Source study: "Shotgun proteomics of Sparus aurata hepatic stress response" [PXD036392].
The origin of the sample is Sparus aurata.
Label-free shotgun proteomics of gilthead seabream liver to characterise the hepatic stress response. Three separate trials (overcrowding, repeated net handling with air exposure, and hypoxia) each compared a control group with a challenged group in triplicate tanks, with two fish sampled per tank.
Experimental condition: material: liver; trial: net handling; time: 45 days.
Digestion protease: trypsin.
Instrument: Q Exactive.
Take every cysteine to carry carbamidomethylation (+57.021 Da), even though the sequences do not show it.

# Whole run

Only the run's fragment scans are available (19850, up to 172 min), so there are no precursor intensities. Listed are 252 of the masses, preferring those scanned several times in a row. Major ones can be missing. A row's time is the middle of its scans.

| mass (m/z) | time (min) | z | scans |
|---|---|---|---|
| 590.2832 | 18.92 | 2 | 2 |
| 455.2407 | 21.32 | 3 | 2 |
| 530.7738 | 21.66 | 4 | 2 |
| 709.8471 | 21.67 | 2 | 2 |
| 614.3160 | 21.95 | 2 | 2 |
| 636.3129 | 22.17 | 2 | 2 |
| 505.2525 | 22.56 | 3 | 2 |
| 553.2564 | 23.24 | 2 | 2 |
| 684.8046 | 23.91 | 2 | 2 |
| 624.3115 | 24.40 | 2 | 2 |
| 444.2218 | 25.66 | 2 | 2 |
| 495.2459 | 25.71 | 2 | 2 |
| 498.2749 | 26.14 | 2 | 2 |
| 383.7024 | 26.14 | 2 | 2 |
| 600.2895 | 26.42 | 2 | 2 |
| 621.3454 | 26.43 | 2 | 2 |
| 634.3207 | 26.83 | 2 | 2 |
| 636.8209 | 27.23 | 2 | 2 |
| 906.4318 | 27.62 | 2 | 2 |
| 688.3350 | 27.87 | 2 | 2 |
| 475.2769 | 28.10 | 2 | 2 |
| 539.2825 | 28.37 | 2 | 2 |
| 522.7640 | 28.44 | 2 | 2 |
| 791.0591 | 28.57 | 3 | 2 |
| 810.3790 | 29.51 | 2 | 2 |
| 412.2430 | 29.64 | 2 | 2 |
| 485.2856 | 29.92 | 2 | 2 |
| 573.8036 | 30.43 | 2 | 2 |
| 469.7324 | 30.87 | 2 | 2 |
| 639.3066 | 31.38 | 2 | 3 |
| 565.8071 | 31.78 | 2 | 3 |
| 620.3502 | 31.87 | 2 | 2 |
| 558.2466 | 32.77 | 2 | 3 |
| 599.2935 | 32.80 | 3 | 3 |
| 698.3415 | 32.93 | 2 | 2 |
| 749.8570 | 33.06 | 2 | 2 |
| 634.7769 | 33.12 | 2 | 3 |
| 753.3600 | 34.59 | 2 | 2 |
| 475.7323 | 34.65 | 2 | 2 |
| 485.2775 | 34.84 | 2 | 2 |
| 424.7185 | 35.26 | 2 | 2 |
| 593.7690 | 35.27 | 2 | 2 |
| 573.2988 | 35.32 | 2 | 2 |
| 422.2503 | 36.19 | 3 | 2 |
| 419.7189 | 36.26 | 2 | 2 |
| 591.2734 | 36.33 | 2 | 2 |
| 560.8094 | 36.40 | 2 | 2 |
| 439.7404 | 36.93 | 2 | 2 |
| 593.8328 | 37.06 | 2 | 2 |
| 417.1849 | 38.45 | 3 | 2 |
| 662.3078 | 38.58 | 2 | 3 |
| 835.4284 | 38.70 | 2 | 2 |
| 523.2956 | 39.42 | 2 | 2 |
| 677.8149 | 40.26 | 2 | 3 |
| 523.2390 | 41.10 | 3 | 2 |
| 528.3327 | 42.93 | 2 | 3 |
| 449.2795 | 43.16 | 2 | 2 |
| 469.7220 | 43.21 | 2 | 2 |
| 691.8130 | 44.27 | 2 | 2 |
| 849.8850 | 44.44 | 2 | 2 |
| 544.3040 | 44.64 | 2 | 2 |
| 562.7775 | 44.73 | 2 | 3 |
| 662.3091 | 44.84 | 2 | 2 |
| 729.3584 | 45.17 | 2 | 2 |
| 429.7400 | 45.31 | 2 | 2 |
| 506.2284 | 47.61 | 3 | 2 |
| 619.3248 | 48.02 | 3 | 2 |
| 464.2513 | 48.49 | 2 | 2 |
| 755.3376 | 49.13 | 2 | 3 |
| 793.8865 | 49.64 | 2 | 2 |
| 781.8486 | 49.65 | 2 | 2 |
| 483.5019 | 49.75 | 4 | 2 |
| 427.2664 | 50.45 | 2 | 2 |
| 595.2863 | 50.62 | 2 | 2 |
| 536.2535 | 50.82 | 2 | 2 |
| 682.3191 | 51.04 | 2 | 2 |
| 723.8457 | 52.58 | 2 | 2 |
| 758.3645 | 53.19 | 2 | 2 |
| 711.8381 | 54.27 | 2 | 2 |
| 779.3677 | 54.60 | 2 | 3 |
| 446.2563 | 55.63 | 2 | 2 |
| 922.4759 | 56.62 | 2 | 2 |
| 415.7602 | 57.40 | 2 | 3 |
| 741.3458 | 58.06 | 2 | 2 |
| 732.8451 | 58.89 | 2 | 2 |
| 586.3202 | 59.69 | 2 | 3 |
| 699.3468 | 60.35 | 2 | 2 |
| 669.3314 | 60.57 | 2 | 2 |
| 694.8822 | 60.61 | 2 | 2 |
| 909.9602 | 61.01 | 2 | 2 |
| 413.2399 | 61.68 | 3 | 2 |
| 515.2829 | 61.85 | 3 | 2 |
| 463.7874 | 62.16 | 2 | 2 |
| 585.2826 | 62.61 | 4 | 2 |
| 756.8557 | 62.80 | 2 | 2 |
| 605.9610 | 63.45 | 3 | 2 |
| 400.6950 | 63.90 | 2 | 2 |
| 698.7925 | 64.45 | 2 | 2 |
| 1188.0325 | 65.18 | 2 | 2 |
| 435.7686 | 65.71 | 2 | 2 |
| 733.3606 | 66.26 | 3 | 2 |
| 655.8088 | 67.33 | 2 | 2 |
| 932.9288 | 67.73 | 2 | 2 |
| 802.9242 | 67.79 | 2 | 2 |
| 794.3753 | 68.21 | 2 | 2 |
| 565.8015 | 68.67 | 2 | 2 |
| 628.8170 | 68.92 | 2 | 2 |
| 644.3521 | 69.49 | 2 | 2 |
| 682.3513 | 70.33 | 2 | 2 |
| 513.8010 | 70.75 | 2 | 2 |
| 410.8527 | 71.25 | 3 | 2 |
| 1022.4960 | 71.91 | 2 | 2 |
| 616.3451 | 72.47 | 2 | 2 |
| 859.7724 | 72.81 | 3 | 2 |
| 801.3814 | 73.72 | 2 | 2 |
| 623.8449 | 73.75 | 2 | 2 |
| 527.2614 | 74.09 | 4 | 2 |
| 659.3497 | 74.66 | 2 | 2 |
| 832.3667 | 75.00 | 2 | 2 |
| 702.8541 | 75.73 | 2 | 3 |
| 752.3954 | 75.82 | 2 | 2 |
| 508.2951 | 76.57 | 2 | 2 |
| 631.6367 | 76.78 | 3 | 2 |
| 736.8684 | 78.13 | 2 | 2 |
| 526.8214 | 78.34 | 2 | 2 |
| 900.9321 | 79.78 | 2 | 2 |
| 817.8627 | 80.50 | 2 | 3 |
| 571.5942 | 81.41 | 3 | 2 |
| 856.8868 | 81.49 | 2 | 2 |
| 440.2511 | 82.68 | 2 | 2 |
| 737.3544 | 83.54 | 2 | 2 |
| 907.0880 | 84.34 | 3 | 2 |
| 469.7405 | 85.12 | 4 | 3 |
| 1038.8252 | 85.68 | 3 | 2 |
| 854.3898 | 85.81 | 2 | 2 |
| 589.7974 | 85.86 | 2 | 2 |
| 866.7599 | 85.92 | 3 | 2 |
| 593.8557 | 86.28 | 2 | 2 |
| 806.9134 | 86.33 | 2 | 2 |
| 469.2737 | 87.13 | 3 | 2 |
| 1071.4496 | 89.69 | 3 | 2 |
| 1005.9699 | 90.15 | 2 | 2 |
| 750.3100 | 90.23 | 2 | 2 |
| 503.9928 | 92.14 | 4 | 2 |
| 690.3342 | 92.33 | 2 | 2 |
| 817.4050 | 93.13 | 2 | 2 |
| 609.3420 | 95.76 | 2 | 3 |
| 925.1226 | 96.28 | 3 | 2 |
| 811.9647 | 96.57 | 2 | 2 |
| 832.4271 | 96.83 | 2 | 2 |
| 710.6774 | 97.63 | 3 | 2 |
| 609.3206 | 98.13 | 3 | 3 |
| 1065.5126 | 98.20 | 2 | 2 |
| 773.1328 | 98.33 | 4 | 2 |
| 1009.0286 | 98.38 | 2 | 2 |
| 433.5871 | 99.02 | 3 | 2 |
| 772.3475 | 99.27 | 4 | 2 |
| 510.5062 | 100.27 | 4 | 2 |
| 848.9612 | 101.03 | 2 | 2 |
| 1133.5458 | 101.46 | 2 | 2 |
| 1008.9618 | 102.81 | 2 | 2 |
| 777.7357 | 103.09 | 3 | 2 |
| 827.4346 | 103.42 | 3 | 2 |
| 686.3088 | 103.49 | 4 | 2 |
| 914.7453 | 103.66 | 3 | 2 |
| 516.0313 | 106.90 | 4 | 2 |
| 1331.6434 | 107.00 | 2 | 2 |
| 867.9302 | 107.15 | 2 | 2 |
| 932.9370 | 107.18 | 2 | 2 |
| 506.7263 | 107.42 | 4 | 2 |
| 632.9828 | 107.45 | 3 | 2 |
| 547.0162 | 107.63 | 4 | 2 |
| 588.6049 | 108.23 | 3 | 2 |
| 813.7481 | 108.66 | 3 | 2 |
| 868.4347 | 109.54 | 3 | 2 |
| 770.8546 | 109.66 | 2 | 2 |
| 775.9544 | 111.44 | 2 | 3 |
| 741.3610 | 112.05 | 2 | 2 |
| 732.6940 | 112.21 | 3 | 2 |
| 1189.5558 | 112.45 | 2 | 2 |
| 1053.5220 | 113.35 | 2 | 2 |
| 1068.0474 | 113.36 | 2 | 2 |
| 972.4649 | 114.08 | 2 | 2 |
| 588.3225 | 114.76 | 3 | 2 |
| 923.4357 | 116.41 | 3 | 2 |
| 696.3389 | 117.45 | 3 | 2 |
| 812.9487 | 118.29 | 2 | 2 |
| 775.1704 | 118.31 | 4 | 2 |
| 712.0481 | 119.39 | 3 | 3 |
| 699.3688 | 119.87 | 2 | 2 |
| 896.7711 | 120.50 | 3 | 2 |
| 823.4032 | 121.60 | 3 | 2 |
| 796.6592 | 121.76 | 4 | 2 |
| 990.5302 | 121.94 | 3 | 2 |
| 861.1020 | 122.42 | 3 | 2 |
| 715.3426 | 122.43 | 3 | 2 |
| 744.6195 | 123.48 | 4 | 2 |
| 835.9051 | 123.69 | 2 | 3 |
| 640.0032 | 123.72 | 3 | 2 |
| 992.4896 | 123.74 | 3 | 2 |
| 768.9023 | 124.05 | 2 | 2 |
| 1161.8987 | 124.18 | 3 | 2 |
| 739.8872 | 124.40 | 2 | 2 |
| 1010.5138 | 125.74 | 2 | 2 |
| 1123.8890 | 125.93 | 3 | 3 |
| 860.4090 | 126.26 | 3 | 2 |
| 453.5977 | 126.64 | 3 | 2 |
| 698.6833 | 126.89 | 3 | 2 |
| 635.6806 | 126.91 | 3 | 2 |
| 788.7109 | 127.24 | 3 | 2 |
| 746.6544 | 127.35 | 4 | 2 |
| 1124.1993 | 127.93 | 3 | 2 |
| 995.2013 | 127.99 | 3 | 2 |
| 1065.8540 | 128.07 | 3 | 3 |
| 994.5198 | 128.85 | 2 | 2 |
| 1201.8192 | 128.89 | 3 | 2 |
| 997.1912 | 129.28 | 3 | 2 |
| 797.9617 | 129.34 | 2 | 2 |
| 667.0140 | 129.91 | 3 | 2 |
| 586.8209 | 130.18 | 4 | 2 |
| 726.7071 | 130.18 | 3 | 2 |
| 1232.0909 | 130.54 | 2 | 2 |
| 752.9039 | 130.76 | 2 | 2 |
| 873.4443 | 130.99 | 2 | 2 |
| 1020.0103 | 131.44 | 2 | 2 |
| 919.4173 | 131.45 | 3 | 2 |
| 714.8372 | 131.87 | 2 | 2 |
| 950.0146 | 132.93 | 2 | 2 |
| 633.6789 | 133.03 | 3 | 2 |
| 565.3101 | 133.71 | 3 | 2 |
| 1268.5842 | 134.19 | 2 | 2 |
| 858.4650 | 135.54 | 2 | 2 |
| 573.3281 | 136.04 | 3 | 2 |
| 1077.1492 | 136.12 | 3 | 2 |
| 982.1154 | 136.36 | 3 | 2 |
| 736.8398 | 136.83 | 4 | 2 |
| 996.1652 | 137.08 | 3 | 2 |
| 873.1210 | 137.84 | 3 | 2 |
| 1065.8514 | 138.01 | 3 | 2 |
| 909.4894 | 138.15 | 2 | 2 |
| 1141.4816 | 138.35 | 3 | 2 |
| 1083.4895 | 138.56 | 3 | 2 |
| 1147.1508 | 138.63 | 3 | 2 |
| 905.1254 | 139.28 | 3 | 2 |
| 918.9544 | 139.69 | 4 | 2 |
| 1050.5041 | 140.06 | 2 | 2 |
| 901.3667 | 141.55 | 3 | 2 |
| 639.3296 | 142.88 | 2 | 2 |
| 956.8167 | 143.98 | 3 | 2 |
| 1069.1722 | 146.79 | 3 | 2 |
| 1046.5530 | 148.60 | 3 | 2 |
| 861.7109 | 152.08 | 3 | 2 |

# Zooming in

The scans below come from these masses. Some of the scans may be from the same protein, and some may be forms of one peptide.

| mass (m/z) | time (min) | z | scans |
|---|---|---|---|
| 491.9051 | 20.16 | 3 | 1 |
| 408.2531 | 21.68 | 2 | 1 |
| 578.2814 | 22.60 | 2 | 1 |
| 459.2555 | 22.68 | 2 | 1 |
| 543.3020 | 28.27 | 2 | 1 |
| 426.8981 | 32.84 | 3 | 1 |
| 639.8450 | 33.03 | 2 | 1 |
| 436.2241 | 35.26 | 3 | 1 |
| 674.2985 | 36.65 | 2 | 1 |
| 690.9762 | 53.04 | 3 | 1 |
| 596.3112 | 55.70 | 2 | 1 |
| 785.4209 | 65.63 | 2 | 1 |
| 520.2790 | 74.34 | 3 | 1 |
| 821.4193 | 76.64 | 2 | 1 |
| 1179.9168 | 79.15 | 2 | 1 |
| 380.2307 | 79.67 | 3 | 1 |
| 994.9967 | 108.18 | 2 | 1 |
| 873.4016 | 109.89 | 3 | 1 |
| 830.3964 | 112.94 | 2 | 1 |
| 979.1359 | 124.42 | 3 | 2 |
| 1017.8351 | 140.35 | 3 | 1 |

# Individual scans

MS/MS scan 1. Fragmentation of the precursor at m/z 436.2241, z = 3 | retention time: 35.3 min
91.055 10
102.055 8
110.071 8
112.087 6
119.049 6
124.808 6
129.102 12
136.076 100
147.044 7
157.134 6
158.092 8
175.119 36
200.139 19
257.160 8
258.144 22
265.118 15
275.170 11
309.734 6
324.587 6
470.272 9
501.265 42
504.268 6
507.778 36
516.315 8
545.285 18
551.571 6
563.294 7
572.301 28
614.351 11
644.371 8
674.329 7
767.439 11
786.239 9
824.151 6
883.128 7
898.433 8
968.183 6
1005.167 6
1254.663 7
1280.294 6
Top candidate: YEALREPMAAR
ID confidence: 0.99
Peak identities:
175.119 y1 +R
545.285 y5
674.329 y6 +E
507.778 y9 2+ +ALR
572.301 y10 2+ +E
158.092 y1-NH3
563.294 y10-H2O 2+
265.118 a2
470.272 internal EALR
102.055 imm E
112.087 imm R-NH3
136.076 imm Y

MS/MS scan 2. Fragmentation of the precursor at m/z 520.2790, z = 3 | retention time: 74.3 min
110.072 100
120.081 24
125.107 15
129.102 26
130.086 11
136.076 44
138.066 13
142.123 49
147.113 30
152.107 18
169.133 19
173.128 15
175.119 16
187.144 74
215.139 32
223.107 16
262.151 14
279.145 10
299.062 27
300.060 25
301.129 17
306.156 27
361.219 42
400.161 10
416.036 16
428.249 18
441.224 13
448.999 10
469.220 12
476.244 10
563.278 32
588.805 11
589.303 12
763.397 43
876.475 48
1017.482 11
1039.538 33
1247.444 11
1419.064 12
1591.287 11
Top candidate: LTPAHYLSLSDVSR
ID confidence: 0.99
Peak identities:
175.119 y1 +R
262.151 y2 +S
361.219 y3 +V
476.244 y4 +D
563.278 y5 +S
763.397 y7 +SL
876.475 y8 +L
1039.538 y9 +Y
588.805 y10 2+ +H
215.139 b2 +LT
187.144 a2
301.129 internal HY
306.156 internal PAH
469.220 internal PAHY
110.072 imm H
136.076 imm Y
589.303 y10 2+ isotope

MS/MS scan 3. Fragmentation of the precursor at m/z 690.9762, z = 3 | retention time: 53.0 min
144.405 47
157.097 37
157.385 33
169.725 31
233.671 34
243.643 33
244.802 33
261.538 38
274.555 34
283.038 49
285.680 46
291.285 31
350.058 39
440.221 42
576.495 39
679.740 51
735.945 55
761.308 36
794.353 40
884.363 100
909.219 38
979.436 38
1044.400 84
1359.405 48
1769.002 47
Top candidate: GVELTGVYAHCGNTYNCR
ID confidence: 0.60
Peak identities:
884.363 y7
1044.400 y8 +C
157.097 b2 +GV

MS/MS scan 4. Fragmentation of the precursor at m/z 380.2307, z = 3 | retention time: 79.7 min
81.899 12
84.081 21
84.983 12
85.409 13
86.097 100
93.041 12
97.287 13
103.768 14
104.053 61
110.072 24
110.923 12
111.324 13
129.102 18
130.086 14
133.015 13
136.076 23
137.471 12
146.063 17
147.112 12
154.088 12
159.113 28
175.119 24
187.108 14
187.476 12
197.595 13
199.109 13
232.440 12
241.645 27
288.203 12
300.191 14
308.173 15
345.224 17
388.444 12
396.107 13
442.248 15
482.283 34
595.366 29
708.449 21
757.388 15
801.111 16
Top candidate: MSVLLLHGIR
ID confidence: 0.99
Peak identities:
175.119 y1 +R
288.203 y2 +I
345.224 y3 +G
482.283 y4 +H
241.645 y4 2+
595.366 y5 +L
708.449 y6 +L
159.113 internal SV-CO
187.108 internal SV
300.191 internal SVL
308.173 internal LHG
86.097 imm L/I
104.053 imm M
110.072 imm H

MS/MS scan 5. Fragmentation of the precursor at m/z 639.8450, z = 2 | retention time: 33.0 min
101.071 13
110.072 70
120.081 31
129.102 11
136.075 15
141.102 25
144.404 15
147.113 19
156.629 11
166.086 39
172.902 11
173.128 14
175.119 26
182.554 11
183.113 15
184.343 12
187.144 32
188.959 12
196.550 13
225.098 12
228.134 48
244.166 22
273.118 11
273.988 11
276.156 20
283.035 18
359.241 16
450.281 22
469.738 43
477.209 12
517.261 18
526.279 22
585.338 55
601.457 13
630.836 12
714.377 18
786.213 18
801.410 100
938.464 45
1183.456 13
Top candidate: AGVLHSEPEALR
ID confidence: 0.99
Peak identities:
175.119 y1 +R
359.241 y3 +AL
585.338 y5 +PE
714.377 y6 +E
801.410 y7 +S
938.464 y8 +H
469.738 y8 2+
526.279 y9 2+ +L
228.134 b3 +AGV
101.071 a2
630.836 parent-H2O 2+
225.098 internal HS
110.072 imm H

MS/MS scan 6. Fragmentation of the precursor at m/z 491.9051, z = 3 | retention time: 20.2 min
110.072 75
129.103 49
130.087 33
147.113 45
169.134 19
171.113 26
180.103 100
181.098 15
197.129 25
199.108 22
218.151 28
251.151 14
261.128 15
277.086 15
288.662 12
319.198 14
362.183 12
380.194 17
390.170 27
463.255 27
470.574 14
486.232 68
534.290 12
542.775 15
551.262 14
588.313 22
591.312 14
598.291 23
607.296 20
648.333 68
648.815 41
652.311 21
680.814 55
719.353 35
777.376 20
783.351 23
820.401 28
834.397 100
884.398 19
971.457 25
Top candidate: LM[Oxidation]ELHGEGGAGSTAK
ID confidence: 0.99
Peak identities:
147.113 y1 +K
218.151 y2 +A
319.198 y3 +T
463.255 y5 +GS
534.290 y6 +A
591.312 y7 +G
648.333 y8 +G
777.376 y9 +E
834.397 y10 +G
971.457 y11 +H
486.232 y11 2+
542.775 y12 2+ +L
362.183 y12 3+
607.296 y13 2+ +E
680.814 y14 2+ +M[Oxidation]
261.128 b2 +LM[Oxidation]
390.170 b3 +E
129.103 y1-H2O
130.087 y1-NH3
598.291 y13-H2O 2+
648.815 y14-CH4SO 2+
197.129 b2-CH4SO
470.574 parent-CH4SO 3+
251.151 internal LH
277.086 internal M[Oxidation]E
380.194 internal ELH
110.072 imm H

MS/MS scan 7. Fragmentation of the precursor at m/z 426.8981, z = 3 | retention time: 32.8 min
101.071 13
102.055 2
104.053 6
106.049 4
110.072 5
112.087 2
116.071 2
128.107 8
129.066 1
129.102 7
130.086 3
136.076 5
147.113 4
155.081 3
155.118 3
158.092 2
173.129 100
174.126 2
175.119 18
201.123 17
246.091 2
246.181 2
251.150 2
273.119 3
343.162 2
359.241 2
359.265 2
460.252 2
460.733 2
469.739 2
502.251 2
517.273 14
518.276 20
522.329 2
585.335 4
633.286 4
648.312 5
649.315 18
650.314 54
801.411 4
Same neutral mass as scan 5, at another charge and at about the same time. The peaks in common include that scan's y1, y3, y5, y7 and y8 2+.
Top candidate: AGVLHSEPEALR
ID confidence: 0.99
Peak identities:
175.119 y1 +R
359.241 y3 +AL
585.335 y5 +PE
801.411 y7 +SE
469.739 y8 2+ +H
129.066 b2 +AG
158.092 y1-NH3
517.273 y9-H2O 2+
101.071 a2
102.055 imm E
110.072 imm H
112.087 imm R-NH3

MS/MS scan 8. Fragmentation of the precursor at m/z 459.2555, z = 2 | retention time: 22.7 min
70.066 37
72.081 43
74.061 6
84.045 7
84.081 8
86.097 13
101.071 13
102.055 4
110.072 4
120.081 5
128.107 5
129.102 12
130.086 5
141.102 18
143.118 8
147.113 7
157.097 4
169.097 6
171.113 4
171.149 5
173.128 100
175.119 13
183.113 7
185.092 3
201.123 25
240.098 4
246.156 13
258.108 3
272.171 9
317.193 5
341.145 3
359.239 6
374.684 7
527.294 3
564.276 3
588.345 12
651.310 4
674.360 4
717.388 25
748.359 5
Top candidate: TVEQTIAR
ID confidence: 0.80
Peak identities:
175.119 y1 +R
246.156 y2 +A
359.239 y3 +I
588.345 y5 +QT
717.388 y6 +E
201.123 b2 +TV
183.113 b2-H2O
74.061 a1
173.128 a2
240.098 internal EQ-H2O
258.108 internal EQ
72.081 imm V
84.045 imm E-H2O
86.097 imm L/I
101.071 imm Q
102.055 imm E

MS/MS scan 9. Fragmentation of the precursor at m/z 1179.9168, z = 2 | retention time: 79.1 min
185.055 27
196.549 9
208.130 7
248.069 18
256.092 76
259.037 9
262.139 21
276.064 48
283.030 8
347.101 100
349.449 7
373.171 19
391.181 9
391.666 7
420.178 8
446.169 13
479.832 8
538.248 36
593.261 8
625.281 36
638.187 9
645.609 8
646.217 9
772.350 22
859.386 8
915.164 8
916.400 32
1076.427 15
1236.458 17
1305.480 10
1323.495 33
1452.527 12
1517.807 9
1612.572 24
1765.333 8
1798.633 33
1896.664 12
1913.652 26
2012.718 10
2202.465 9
Top candidate: DCAVDGECESCCGSFSFEDK
ID confidence: 0.99
Peak identities:
262.139 y2 +DK
391.181 y3 +E
538.248 y4 +F
625.281 y5 +S
772.350 y6 +F
859.386 y7 +S
916.400 y8 +G
1076.427 y9 +C
1236.458 y10 +C
1323.495 y11 +S
1452.527 y12 +E
1612.572 y13 +C
1798.633 y15 +GE
1913.652 y16 +D
2012.718 y17 +V
276.064 b2 +DC
347.101 b3 +A
446.169 b4 +V
373.171 y3-H2O
1305.480 y11-H2O
248.069 a2

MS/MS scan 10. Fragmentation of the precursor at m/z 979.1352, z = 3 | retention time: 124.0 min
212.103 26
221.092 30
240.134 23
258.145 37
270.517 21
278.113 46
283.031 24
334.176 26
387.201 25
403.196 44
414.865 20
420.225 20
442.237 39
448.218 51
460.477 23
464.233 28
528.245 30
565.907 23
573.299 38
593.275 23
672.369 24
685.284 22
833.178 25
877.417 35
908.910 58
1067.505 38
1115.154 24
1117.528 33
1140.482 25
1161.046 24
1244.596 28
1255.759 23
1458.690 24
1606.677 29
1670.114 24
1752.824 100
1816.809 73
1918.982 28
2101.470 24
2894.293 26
Top candidate: IGYNPASVAFVPISGWHGDNM[Oxidation]LETSEK
ID confidence: 0.90
Peak identities:
464.233 y4
593.275 y5 +E
1606.677 y14
1816.809 y16 +PI
908.910 y16 2+
1067.505 y19 2+ +AFV
1244.596 y23 2+
334.176 b3 +IGY
448.218 b4 +N
258.145 y2-H2O
1752.824 y16-CH4SO
528.245 b5-NH3
420.225 a4
573.299 internal PASVAF

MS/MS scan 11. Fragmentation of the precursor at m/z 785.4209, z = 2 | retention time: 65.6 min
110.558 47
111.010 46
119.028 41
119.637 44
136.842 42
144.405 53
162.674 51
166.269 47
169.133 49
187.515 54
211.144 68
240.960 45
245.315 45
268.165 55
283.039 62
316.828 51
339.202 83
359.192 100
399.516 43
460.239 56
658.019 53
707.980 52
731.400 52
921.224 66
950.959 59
Top candidate: LPVAAVCQVTATPDK
ID confidence: 0.90
Peak identities:
359.192 y3 +PDK
460.239 y4 +T
731.400 y7 +VTA
211.144 b2 +LP
268.165 internal PVA
339.202 internal PVAA

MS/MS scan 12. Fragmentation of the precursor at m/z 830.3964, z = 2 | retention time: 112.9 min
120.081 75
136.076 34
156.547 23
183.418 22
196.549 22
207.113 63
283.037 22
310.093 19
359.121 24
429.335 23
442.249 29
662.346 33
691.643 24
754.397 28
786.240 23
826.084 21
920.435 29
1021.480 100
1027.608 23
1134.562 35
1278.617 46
Top candidate: SFFGSLTEETGSELR
ID confidence: 0.90
Peak identities:
662.346 y6
920.435 y8 +EE
1021.480 y9 +T
1134.562 y10 +L
1278.617 y12 +GS
207.113 a2
120.081 imm F

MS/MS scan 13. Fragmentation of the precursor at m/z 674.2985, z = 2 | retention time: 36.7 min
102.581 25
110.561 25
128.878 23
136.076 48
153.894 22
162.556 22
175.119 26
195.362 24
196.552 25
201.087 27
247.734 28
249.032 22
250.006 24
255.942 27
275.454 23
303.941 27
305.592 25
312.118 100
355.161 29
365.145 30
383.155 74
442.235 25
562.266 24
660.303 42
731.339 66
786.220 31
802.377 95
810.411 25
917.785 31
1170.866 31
Top candidate: [Gln->pyro-Glu]-QAEAYAANENQR
ID confidence: 0.99
Peak identities:
175.119 y1 +R
660.303 y5
731.339 y6 +A
802.377 y7 +A
312.118 b3 +[Gln->pyro-Glu]-QAE
383.155 b4 +A
365.145 b4-H2O
355.161 a4
201.087 internal AE
136.076 imm Y

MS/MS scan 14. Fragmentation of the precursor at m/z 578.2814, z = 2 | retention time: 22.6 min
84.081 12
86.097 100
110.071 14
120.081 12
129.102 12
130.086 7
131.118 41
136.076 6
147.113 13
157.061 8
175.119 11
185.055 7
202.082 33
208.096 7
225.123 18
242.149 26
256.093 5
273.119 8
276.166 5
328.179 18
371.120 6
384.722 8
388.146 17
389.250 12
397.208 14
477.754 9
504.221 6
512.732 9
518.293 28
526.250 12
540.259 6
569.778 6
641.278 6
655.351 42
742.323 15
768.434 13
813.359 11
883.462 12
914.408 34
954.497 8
Top candidate: LQTATDESYK
ID confidence: 0.99
Peak identities:
147.113 y1 +K
397.208 y3 +SY
526.250 y4 +E
641.278 y5 +D
742.323 y6 +T
813.359 y7 +A
914.408 y8 +T
242.149 b2 +LQ
129.102 y1-H2O
130.086 y1-NH3
512.732 y9-H2O 2+
225.123 b2-NH3
84.081 imm K-NH3
86.097 imm L/I
136.076 imm Y

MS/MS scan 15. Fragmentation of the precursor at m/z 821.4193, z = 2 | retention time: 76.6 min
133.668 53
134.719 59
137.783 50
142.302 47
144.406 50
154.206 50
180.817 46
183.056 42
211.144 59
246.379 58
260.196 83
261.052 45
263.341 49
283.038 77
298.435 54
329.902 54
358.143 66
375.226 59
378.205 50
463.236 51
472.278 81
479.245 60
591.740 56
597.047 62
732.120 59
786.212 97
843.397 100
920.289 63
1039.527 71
Top candidate: LPTGYAMIEGHPDLK
ID confidence: 0.90
Peak identities:
260.196 y2 +LK
375.226 y3 +D
472.278 y4 +P
1039.527 y9
211.144 b2 +LP

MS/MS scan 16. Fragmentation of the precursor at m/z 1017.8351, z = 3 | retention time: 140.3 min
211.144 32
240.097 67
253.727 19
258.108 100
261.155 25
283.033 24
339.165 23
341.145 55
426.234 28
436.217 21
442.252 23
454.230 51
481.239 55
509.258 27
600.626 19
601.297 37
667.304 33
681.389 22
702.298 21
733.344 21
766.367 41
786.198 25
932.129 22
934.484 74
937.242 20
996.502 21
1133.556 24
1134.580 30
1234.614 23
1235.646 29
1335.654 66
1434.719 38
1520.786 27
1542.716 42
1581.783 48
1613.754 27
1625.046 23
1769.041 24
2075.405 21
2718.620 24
Top candidate: EQVPILGSNVACGLAFTDYHIVADGYGGK
ID confidence: 0.90
Peak identities:
261.155 y3 +GGK
481.239 y5 +GY
667.304 y7 +AD
766.367 y8 +V
1542.716 y14
1613.754 y15 +A
932.129 y27 3+
258.108 b2 +EQ
454.230 b4 +VP
240.097 b2-H2O
339.165 b3-H2O
436.217 b4-H2O
426.234 a4

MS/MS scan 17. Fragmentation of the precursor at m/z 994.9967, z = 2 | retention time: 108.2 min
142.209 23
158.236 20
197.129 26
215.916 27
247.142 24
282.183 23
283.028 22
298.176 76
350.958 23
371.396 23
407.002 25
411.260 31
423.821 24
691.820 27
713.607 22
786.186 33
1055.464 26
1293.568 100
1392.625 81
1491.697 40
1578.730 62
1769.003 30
Top candidate: TPVISVVGNDACWSQISR
ID confidence: 0.90
Peak identities:
1293.568 y11
1392.625 y12 +V
1491.697 y13 +V
1578.730 y14 +S
298.176 b3 +TPV
411.260 b4 +I
197.129 internal PV

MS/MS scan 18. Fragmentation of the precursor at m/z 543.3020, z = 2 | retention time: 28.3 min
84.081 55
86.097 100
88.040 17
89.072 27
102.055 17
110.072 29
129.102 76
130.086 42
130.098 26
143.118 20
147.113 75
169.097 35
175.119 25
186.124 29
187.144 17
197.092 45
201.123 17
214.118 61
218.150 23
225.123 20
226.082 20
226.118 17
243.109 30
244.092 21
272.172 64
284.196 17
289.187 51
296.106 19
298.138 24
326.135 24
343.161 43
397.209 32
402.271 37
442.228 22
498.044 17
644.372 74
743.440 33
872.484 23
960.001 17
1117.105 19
Top candidate: VNEVNQLAAK
ID confidence: 0.99
Peak identities:
147.113 y1 +K
218.150 y2 +A
289.187 y3 +A
402.271 y4 +L
644.372 y6 +NQ
743.440 y7 +V
872.484 y8 +E
214.118 b2 +VN
343.161 b3 +E
442.228 b4 +V
129.102 y1-H2O
130.086 y1-NH3
201.123 y2-NH3
197.092 b2-NH3
326.135 b3-NH3
186.124 a2
226.082 internal NE-H2O
243.109 internal NQ
244.092 internal NE
84.081 imm K-NH3
86.097 imm L/I
102.055 imm E

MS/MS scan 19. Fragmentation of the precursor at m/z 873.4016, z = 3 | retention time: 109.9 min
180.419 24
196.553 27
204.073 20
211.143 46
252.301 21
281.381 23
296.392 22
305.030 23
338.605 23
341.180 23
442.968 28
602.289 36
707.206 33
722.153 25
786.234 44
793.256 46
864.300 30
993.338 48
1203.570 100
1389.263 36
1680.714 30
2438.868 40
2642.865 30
Top candidate: QCTDCGAAEPLLVPGDLTDEETVK
ID confidence: 0.60
Peak identities:
1203.570 y11
602.289 y11 2+
793.256 b7
864.300 b8 +A
993.338 b9 +E

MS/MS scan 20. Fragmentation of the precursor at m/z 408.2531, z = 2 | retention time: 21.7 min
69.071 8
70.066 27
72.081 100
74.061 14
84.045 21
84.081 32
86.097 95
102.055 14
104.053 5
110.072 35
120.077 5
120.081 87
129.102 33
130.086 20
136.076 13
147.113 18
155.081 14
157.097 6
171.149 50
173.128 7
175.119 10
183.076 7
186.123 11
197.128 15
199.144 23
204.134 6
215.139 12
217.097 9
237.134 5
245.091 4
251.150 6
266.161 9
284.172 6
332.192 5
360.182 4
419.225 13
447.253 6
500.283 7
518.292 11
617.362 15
Top candidate: VVVVSGAGK
ID confidence: 0.99
Peak identities:
147.113 y1 +K
204.134 y2 +G
332.192 y4 +GA
419.225 y5 +S
518.292 y6 +V
617.362 y7 +V
199.144 b2 +VV
129.102 y1-H2O
130.086 y1-NH3
186.123 y2-H2O
500.283 y6-H2O
171.149 a2
72.081 imm V
84.081 imm K-NH3

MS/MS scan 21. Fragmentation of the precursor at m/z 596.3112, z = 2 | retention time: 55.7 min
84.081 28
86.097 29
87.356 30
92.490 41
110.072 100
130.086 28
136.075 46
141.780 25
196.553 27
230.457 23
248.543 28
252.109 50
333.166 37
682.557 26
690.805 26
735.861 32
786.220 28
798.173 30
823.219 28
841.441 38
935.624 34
Top candidate: HNVPFLSSYK
ID confidence: 0.60
Peak identities:
841.441 y7
252.109 b2 +HN
130.086 y1-NH3
333.166 b3-H2O
84.081 imm K-NH3
86.097 imm L/I
110.072 imm H
136.075 imm Y

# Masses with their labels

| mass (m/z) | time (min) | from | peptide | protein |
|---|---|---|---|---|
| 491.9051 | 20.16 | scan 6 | LM[Oxidation]ELHGEGGAGSTAK | RPS3A |
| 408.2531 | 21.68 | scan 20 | VVVVSGAGK | ECH1 |
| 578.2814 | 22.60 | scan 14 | LQTATDESYK | SPTAN1 |
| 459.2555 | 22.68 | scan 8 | TVEQTIAR (uncertain) | Zgc:101858 (A0A671XMP5), if the peptide is right |
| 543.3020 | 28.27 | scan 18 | VNEVNQLAAK | SPTAN1 |
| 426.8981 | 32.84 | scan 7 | AGVLHSEPEALR | D-serine dehydratase (A0A671YLA9) |
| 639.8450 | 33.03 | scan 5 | AGVLHSEPEALR | D-serine dehydratase (A0A671YLA9) |
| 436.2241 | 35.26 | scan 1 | YEALREPMAAR | SPTAN1 |
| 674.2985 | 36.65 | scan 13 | [Gln->pyro-Glu]-QAEAYAANENQR | DPP3 |
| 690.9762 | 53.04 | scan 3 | GVELTGVYAHCGNTYNCR (uncertain) | D-serine dehydratase (A0A671YLA9), if the peptide is right |
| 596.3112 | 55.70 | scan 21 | HNVPFLSSYK (uncertain) | Zinc-binding protein A33-like (A0A671WFU4), if the peptide is right |
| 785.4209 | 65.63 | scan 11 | LPVAAVCQVTATPDK | NIT1 |
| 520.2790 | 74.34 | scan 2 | LTPAHYLSLSDVSR | RPN2 |
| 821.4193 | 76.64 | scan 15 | LPTGYAMIEGHPDLK | D-serine dehydratase (A0A671YLA9) |
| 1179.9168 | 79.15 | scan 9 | DCAVDGECESCCGSFSFEDK | DPP3 |
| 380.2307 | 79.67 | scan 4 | MSVLLLHGIR | ABHD14B |
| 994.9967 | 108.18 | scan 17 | TPVISVVGNDACWSQISR | ILVBL |
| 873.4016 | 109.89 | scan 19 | QCTDCGAAEPLLVPGDLTDEETVK (uncertain) | Zgc:101858 (A0A671XMP5), if the peptide is right |
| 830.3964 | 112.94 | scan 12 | SFFGSLTEETGSELR | ERAP1 |
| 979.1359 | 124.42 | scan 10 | IGYNPASVAFVPISGWHGDNM[Oxidation]LETSEK | Elongation factor 1-alpha (A0A671YVJ2) |
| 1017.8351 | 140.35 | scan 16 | EQVPILGSNVACGLAFTDYHIVADGYGGK | ILVBL |

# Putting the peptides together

- Scans 1, 14 and 18: 3 peptides of Spectrin alpha chain, non-erythrocytic 1 (SPTAN1, A0A671Y1M2). These scans cover residues 205-214, 766-776 and 1554-1563 of its 2481 residues.
- Scans 5, 7 and 15: 2 peptides of D-serine dehydratase (zgc:162816, A0A671YLA9). These scans cover residues 143-154 and 292-306 of its 370 residues. Scan 3 may belong here too.
- Scans 9 and 13: 2 peptides of Dipeptidyl peptidase 3 (DPP3, A0A671VN76). These scans cover residues 196-215 and 237-248 of its 699 residues.
- Scans 16 and 17: 2 peptides of 2-hydroxyacyl-CoA lyase 2 (ILVBL, A0A671VCM6). These scans cover residues 539-585 of its 632 residues.